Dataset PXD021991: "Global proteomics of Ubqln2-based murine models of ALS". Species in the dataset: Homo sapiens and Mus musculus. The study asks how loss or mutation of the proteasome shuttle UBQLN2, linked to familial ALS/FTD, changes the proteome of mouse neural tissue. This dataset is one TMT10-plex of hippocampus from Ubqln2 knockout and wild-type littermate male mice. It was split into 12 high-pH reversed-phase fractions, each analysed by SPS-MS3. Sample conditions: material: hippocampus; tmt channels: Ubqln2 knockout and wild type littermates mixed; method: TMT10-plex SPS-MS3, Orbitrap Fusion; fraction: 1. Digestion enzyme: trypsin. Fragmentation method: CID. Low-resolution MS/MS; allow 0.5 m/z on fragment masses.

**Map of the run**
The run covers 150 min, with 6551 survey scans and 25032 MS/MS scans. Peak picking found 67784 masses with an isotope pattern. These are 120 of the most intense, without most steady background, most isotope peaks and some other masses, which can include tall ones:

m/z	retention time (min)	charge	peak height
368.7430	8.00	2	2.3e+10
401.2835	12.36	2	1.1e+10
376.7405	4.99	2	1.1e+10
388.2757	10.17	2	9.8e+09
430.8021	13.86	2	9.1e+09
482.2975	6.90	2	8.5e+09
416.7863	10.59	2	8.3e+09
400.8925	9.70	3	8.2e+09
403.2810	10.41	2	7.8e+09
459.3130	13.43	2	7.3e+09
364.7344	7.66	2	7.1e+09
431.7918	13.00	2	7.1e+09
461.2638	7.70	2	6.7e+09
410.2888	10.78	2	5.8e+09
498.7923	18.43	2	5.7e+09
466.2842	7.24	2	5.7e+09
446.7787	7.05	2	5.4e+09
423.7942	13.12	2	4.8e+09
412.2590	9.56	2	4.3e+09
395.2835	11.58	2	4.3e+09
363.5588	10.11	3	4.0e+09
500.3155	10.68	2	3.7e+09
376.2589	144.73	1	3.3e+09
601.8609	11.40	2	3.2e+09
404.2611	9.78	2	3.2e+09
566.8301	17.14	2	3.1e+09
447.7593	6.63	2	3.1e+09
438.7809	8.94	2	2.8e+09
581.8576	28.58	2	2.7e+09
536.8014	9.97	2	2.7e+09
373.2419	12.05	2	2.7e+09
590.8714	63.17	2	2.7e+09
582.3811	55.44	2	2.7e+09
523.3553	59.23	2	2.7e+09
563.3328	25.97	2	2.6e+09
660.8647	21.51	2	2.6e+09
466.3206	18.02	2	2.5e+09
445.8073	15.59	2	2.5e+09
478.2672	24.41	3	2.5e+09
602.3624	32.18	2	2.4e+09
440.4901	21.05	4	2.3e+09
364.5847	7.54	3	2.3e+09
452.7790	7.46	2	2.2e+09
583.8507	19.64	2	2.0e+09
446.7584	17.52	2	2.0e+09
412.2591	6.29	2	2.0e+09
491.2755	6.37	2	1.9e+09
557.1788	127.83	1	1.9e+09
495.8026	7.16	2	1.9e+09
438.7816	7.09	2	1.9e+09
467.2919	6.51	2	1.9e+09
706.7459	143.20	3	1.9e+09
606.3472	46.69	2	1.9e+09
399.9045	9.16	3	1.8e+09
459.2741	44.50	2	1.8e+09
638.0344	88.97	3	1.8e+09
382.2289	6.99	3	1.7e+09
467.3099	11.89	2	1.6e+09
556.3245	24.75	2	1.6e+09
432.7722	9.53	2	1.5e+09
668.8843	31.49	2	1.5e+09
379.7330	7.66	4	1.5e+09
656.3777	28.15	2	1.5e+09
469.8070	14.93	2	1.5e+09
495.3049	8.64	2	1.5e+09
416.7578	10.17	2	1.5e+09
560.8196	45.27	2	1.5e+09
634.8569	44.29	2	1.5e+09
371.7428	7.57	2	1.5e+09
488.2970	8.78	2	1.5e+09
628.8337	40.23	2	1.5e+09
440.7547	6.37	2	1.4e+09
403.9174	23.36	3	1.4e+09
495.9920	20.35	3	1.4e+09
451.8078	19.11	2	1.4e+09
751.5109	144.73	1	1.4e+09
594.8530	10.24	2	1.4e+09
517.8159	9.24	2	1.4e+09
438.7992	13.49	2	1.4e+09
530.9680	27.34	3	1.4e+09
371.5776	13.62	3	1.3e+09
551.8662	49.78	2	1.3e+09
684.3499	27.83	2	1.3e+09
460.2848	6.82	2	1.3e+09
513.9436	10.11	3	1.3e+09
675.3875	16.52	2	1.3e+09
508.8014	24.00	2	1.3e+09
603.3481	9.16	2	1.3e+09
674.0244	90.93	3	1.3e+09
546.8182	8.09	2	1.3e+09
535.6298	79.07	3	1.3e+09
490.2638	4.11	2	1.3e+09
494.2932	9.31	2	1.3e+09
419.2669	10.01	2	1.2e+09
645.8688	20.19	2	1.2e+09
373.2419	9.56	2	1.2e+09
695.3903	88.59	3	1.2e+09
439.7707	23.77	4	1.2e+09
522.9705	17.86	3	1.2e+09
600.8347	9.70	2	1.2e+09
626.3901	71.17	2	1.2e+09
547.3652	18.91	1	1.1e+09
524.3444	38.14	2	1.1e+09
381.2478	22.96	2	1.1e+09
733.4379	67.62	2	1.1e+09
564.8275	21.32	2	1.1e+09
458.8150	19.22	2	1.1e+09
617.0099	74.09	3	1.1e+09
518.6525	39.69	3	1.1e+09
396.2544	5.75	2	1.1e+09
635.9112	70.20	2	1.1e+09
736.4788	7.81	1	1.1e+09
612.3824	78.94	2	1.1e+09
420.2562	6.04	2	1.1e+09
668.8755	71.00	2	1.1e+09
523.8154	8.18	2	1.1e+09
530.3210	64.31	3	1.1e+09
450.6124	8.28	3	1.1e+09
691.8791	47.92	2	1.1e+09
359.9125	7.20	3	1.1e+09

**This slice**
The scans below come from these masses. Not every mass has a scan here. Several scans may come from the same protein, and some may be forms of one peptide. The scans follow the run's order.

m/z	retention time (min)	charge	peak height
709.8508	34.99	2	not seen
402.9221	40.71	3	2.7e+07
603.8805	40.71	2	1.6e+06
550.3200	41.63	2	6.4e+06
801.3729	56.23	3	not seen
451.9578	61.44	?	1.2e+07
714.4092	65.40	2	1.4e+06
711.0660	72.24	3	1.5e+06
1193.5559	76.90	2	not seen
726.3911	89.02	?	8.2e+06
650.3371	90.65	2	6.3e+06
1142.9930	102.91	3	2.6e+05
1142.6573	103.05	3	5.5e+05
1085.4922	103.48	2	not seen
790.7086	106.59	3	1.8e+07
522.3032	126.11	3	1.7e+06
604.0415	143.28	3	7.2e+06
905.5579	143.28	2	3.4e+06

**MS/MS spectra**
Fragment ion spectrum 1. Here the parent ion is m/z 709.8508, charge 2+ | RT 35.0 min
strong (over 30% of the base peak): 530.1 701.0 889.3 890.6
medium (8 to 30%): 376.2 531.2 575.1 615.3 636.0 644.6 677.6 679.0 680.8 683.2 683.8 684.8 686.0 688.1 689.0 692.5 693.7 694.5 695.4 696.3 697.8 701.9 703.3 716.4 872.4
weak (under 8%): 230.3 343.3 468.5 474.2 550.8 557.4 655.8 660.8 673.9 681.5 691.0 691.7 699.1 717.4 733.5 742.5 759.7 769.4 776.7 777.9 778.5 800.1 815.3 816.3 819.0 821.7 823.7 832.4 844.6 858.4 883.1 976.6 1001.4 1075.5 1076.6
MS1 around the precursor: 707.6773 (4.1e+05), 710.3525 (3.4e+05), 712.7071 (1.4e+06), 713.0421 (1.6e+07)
Putative IDs:
1) [+42.0106]-M[+15.9949]EAGQQWPGK[+229.1629]	99%
Marked peaks:
  376.2 y1
  530.1 y3
  531.2 y3 isotope
  550.8 y8(2+)
  575.1 b5
  615.3 y9(2+)
  701.0 precursor-H2O(2+)
  703.3 b6
  716.4 y4
  717.4 y4 isotope
  889.3 b7

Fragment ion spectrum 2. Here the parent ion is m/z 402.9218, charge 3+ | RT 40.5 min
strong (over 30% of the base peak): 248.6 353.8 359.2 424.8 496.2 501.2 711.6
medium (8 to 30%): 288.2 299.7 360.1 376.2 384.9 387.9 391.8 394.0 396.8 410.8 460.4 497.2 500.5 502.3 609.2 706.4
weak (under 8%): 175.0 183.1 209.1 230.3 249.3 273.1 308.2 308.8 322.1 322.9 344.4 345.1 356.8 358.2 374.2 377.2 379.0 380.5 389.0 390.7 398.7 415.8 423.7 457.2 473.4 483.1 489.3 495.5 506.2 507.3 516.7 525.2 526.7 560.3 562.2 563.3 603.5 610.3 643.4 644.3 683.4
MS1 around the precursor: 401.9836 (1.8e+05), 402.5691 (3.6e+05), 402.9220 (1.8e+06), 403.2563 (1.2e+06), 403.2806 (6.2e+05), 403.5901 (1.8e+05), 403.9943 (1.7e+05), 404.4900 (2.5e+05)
Putative IDs:
1) [+229.1629]-GTLPLHALR	99%
Marked peaks:
  175.0 y1
  248.6 y4(2+)
  288.2 y2
  299.7 b4(2+)
  353.8 y6(2+)
  359.2 y3
  387.9 b2
  389.0 b2 isotope
  424.8 b6(2+)
  460.4 b7(2+)
  496.2 y4
  497.2 y4 isotope
  501.2 b3
  502.3 b3 isotope
  609.2 y5
  610.3 y5 isotope
  706.4 y6
  711.6 b5

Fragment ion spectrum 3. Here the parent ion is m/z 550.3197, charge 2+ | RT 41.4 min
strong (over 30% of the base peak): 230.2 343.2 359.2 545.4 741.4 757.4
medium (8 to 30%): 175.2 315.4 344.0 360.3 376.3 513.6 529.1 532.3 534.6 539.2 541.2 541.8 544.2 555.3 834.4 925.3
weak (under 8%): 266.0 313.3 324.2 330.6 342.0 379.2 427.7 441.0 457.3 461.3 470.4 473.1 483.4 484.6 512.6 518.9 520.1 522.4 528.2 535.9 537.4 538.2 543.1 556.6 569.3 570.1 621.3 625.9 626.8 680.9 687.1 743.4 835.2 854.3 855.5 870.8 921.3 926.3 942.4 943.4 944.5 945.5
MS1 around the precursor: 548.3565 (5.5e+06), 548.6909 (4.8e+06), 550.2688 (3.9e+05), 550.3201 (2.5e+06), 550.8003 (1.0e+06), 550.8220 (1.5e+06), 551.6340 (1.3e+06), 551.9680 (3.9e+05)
Putative IDs:
1) [+229.1629]-LPDADLAR	99%
Marked peaks:
  175.2 y1
  315.4 a1
  343.2 b1
  359.2 y3
  360.3 y3 isotope
  457.3 y4-NH3
  528.2 y5-NH3
  537.4 b3-H2O
  541.2 precursor-H2O(2+)
  545.4 y5
  555.3 b3
  741.4 b5
  757.4 y7
  854.3 b6
  855.5 b6 isotope
  925.3 b7
  926.3 b7 isotope

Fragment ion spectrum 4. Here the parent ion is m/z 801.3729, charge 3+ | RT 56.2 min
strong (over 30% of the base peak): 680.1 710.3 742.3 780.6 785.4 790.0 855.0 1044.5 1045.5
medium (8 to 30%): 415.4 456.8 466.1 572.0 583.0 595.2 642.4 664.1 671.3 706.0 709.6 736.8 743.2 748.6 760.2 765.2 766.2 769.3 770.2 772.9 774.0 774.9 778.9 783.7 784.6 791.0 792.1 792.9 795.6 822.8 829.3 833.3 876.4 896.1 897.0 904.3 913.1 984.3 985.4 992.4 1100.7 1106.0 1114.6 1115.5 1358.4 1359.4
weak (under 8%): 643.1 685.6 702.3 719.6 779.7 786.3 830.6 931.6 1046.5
Putative IDs:
1) [+229.1629]-AQDVDATNPNYEIM[+15.9949]C[+57.0215]M[+15.9949]IR	99%
Marked peaks:
  595.2 y4
  680.1 y10(2+)
  709.6 b11(2+)
  736.8 y11(2+)
  742.3 y5
  743.2 y5 isotope
  795.6 precursor-H2O(3+)
  822.8 y13(2+)
  829.3 b6
  855.0 y6
  904.3 b14(2+)
  984.3 y7
  1044.5 b8
  1045.5 b8 isotope
  1114.6 b17(2+)
  1358.4 y10

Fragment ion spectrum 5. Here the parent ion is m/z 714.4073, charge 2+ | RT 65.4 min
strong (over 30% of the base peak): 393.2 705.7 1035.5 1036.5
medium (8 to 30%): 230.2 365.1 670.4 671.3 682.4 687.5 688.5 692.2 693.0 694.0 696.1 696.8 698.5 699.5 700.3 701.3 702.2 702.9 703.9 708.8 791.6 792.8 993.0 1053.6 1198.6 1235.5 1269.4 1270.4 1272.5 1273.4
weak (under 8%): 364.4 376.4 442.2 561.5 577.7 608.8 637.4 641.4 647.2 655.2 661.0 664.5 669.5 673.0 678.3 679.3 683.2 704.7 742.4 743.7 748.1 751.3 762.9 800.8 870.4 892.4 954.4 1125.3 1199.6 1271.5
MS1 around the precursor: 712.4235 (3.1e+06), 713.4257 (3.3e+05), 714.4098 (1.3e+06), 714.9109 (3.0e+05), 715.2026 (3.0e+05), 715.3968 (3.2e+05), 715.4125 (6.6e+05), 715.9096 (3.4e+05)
Putative IDs:
1) [+229.1629]-YPSTLYVTVR	95%
Marked peaks:
  365.1 a1
  393.2 b1
  637.4 y5
  678.3 b4
  705.7 precursor-H2O(2+)
  791.6 b5
  954.4 b6
  1035.5 y9
  1036.5 y9 isotope
  1053.6 b7
  1235.5 b9-H2O

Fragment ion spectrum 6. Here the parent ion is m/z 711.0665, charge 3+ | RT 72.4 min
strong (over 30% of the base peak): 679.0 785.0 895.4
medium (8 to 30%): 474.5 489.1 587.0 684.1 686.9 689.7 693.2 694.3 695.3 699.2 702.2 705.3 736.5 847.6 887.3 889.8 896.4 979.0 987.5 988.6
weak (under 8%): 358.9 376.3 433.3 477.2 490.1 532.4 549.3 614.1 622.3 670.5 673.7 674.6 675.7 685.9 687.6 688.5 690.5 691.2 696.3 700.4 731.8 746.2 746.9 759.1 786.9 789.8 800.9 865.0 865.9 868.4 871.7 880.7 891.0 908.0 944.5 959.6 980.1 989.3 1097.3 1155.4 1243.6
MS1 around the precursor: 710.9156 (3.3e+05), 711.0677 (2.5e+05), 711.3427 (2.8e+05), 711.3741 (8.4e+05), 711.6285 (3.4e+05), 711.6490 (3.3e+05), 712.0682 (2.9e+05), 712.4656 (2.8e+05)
Putative IDs:
1) [+229.1629]-EK[+229.1629]PYPVAEVEQLDR	99%
Marked peaks:
  489.1 b4(2+)
  587.0 b6(2+)
  622.3 b7(2+)
  686.9 b8(2+)
  688.5 a2
  705.3 precursor-H2O(3+)
  736.5 b9(2+)
  800.9 b10(2+)
  865.0 b11(2+)
  887.3 y13(2+)
  979.0 b13(2+)

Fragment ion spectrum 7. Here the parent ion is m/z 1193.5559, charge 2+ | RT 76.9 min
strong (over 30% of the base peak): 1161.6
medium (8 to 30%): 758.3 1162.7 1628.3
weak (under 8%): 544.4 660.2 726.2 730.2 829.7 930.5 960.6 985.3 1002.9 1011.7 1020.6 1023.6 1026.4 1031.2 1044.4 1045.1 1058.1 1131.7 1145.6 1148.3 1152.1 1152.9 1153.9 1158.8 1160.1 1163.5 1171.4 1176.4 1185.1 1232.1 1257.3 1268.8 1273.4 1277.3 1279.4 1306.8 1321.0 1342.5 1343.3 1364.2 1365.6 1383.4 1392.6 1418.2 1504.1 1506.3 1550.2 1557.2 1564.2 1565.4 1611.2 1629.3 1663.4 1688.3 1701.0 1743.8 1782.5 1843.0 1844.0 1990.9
Compared with scan 4, the neutral mass is about 16.00 Da lighter. Recurring here: scan 4's b8. Moved by the same mass: that scan's y5 to 726.2, y10 to 1342.5.
Putative IDs:
1) [+229.1629]-AQDVDATNPNYEIM[+15.9949]C[+57.0215]MIR	50%
2) [+229.1629]-AQDVDATNPNYEIMC[+57.0215]M[+15.9949]IR	40%
The peaks do not settle the modification site.
Marked peaks for the leading candidate:
  544.4 b3
  726.2 y5
  758.3 b5
  930.5 b7
  1026.4 b8-H2O
  1044.4 b8
  1342.5 y10
  1628.3 y13
  1629.3 y13 isotope

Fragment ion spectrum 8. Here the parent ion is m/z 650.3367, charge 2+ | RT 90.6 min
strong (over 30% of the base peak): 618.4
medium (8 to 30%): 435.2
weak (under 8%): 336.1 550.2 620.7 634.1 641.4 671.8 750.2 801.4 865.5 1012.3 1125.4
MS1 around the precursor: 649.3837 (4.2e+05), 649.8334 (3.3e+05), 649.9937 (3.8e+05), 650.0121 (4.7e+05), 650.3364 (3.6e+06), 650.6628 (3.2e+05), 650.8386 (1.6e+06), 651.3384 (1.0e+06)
Putative IDs:
1) [+229.1629]-MM[+15.9949]LEDFIR	50%
2) [+229.1629]-M[+15.9949]MLEDFIR	40%
The peaks do not settle the modification site.
Marked peaks for the leading candidate:
  435.2 y3
  550.2 y4
  641.4 precursor-H2O(2+)
  750.2 b4
  1012.3 b6
  1125.4 b7

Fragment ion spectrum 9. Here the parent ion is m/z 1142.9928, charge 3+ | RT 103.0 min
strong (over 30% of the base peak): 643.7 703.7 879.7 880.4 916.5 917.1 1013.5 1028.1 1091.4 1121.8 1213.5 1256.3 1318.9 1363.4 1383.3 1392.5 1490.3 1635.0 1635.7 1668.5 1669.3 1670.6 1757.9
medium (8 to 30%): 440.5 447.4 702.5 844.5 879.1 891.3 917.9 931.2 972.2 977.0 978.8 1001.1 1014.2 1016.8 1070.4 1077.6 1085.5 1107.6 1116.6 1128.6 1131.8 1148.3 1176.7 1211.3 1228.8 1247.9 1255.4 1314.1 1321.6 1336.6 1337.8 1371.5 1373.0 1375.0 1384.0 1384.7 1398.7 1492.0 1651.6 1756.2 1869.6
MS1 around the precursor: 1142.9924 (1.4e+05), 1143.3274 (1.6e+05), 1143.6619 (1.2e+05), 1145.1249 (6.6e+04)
Putative IDs:
1) [+229.1629]-STNVAVDSGGGLLK[+229.1629]PTVASQNQSLPVAK[+229.1629] isolated at M+1	90%
Marked peaks:
  447.4 y2
  702.5 b5
  879.7 b14(2+)
  916.5 b7
  978.8 b16(2+)
  1013.5 y15(2+)
  1028.1 b17(2+)
  1070.4 y16(2+)
  1085.5 y8
  1107.6 b19(2+)
  1213.5 y9
  1371.5 y11
  1383.3 b24-H2O(2+)
  1392.5 b24(2+)
  1398.7 y24(2+)
  1490.3 b26(2+)
  1757.9 b14

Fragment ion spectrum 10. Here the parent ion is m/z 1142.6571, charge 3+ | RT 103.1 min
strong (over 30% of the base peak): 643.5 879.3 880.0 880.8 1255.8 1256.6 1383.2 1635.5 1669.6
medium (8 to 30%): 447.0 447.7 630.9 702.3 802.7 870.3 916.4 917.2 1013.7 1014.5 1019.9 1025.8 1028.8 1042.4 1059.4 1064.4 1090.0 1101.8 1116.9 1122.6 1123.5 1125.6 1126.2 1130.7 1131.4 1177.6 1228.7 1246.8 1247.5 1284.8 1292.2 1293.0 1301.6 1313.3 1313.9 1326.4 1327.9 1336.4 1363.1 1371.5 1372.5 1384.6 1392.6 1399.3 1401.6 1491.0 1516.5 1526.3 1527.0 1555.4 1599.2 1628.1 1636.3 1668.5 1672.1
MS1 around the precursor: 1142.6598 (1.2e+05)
Putative IDs:
1) [+229.1629]-STNVAVDSGGGLLK[+229.1629]PTVASQNQSLPVAK[+229.1629]	99%
Marked peaks:
  643.5 y4
  702.3 b5
  879.3 b14(2+)
  916.4 b7
  1013.7 y15(2+)
  1042.4 b9-H2O
  1255.8 y21(2+)
  1292.2 b22(2+)
  1313.3 y22(2+)
  1363.1 y23(2+)
  1371.5 y11
  1383.2 b24-H2O(2+)
  1392.6 b24(2+)
  1555.4 y27(2+)

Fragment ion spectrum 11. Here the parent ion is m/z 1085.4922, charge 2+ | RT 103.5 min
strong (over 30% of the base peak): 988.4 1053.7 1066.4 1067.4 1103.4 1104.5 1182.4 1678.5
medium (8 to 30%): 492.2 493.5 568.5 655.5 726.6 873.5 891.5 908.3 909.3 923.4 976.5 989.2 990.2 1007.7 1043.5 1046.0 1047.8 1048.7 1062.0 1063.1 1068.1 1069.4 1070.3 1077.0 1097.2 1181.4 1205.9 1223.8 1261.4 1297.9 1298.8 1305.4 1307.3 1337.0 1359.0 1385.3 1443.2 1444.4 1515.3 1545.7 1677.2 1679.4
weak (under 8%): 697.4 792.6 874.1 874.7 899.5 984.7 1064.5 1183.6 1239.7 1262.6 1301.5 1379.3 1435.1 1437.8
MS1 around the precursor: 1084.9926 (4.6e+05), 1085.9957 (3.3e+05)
Putative IDs:
1) [+229.1629]-FDYAFDDSAPN[+0.9840]EMVYR	75%
2) [+229.1629]-FDYAFDDSAPNEMVYR isolated at M+1	10%
A deamidated peptide is hard to tell from a heavier isotope of the unmodified one.
Marked peaks for the leading candidate:
  492.2 b2
  655.5 b3
  697.4 y5
  873.5 b5
  909.3 y7
  988.4 b6
  1067.4 y9
  1103.4 b7
  1182.4 y10
  1183.6 y10 isotope
  1261.4 b9
  1262.6 b9 isotope
  1444.4 y12
  1515.3 y13
  1678.5 y14
  1679.4 y14 isotope

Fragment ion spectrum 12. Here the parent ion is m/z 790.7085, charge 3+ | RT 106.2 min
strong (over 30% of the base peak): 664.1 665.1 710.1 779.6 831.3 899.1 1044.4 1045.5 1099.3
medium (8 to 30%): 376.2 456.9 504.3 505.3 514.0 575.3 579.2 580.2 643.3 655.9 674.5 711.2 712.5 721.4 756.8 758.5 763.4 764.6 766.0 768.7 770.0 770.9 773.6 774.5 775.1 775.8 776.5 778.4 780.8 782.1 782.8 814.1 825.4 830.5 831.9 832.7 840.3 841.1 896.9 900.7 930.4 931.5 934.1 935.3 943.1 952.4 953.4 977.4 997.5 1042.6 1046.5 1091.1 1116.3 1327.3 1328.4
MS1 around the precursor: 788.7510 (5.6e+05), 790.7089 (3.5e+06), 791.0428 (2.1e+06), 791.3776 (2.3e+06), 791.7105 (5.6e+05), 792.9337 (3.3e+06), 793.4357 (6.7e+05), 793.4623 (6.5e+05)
Relative to scan 4, this peptide measures about 31.99 Da lighter. The peaks in common include scan 4's b8. Shifted by that mass, divided by the ion's charge: that scan's y7 to 952.4, y10(2+) to 664.1.
Putative IDs:
1) [+229.1629]-AQDVDATNPNYEIMC[+57.0215]MIR	90%
Marked peaks:
  579.2 y4
  643.3 b4
  664.1 y10(2+)
  710.1 y5 or b11(2+)
  774.5 b12(2+)
  831.3 b13(2+)
  930.4 b7
  931.5 b7 isotope
  935.3 y7-NH3
  952.4 y7
  1044.4 b8

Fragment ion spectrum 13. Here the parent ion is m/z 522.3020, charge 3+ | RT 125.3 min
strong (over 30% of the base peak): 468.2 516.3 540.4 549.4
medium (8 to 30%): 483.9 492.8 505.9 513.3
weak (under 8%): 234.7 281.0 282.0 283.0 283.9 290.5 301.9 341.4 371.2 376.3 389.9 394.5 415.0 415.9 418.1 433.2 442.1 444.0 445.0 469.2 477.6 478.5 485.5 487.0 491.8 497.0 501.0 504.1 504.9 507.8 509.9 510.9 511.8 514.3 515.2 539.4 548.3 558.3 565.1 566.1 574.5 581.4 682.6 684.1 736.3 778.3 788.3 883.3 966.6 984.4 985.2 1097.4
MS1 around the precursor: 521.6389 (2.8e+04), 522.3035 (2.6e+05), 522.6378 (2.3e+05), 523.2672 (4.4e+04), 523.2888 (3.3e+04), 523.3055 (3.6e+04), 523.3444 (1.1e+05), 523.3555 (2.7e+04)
Putative IDs:
1) [+229.1629]-YEITFTLPPVR	95%
Marked peaks:
  234.7 y4(2+)
  433.2 b5-H2O(2+)
  442.1 b5(2+)
  468.2 y4
  469.2 y4 isotope
  483.9 b6-H2O(2+)
  492.8 b6(2+)
  513.3 y9-H2O(2+)
  516.3 precursor-H2O(3+)
  540.4 b7-H2O(2+)
  549.4 b7(2+)
  581.4 y5
  736.3 b4
  883.3 b5
  984.4 b6
  1097.4 b7

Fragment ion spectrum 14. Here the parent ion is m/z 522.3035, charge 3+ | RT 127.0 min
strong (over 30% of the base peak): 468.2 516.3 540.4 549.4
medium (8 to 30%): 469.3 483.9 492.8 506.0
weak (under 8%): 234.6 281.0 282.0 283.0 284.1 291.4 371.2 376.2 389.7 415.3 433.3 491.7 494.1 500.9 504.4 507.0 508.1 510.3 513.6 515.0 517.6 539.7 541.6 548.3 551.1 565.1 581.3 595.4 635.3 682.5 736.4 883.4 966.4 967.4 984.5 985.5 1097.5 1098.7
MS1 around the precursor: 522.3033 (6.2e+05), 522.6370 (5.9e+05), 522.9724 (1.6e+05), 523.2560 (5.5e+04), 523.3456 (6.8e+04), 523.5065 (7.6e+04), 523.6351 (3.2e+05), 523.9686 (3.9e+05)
Same precursor as scan 13, but 2 min later. Shared peaks include that scan's b5, b6, b6(2+), b7, b7(2+), y4, y4(2+) and y5.
Putative IDs:
1) [+229.1629]-YEITFTLPPVR	99%
Marked peaks:
  234.6 y4(2+)
  415.3 y7(2+)
  433.3 b5-H2O(2+)
  468.2 y4
  469.3 y4 isotope
  483.9 b6-H2O(2+)
  492.8 b6(2+)
  516.3 precursor-H2O(3+)
  540.4 b7-H2O(2+)
  549.4 b7(2+)
  581.3 y5
  682.5 y6
  736.4 b4
  883.4 b5
  966.4 b6-H2O
  967.4 b6-H2O isotope
  984.5 b6
  985.5 b6 isotope
  1097.5 b7
  1098.7 b7 isotope

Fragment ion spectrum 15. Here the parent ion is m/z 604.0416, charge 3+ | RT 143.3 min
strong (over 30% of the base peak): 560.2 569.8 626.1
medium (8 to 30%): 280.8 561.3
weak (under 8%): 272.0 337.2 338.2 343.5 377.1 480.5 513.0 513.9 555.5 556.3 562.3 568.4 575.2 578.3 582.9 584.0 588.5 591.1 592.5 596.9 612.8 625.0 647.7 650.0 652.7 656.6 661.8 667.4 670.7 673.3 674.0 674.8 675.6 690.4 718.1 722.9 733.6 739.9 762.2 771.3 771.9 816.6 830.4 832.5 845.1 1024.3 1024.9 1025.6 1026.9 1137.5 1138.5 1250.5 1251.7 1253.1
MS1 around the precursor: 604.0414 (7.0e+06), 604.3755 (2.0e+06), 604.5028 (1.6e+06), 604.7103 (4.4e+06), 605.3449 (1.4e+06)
Putative IDs:
1) [+229.1629]-IQVPIEDILPSK[+229.1629]	99%
Marked peaks:
  280.8 y3(2+)
  337.2 y4(2+)
  560.2 y3
  561.3 y3 isotope
  569.8 b8(2+)
  626.1 b9(2+)
  673.3 y4
  718.1 b11(2+)
  1250.5 b9

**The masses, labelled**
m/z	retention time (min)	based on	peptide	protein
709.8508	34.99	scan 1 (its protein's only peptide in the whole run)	[+42.0106]-M[+15.9949]EAGQQWPGK[+229.1629]	Mapda (rests on one peptide)
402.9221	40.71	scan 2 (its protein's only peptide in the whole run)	[+229.1629]-GTLPLHALR	Shisa7 (rests on one peptide)
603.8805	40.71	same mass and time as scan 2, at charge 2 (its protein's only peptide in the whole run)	[+229.1629]-GTLPLHALR	Shisa7 (rests on one peptide)
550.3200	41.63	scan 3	[+229.1629]-LPDADLAR	Ncoa7
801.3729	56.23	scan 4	[+229.1629]-AQDVDATNPNYEIM[+15.9949]C[+57.0215]M[+15.9949]IR	Kif2a
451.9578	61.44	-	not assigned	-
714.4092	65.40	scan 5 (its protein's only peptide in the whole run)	[+229.1629]-YPSTLYVTVR	Ahi1 (rests on one peptide)
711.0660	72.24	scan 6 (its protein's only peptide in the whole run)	[+229.1629]-EK[+229.1629]PYPVAEVEQLDR	Lonp2 (rests on one peptide)
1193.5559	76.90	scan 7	[+229.1629]-AQDVDATNPNYEIM[+15.9949]C[+57.0215]MIR (site uncertain)	Kif2a
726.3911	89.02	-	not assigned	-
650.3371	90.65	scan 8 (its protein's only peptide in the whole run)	[+229.1629]-MM[+15.9949]LEDFIR (site uncertain)	Iqsec3 (rests on one peptide)
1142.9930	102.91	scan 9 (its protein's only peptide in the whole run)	[+229.1629]-STNVAVDSGGGLLK[+229.1629]PTVASQNQSLPVAK[+229.1629] isolated at M+1	Picalm (rests on one peptide)
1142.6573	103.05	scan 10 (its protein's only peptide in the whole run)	[+229.1629]-STNVAVDSGGGLLK[+229.1629]PTVASQNQSLPVAK[+229.1629]	Picalm (rests on one peptide)
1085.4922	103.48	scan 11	[+229.1629]-FDYAFDDSAPN[+0.9840]EMVYR (uncertain)	Kif2a
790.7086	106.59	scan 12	[+229.1629]-AQDVDATNPNYEIMC[+57.0215]MIR	Kif2a
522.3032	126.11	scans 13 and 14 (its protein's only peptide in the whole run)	[+229.1629]-YEITFTLPPVR	Adissp (rests on one peptide)
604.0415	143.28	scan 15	[+229.1629]-IQVPIEDILPSK[+229.1629]	Ncoa7
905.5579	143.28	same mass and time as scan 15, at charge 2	[+229.1629]-IQVPIEDILPSK[+229.1629]	Ncoa7

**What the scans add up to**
- Scans 3 and 15: 2 peptides of Nuclear receptor coactivator 7 (Ncoa7, Q6DFV7). These scans cover residues 193-200 and 636-647 of its 943 residues.
- Scans 4, 7, 11 and 12: 2 peptides of Kinesin-like protein KIF2A (Kif2a, P28740). These scans cover residues 184-201 and 275-290 of its 705 residues.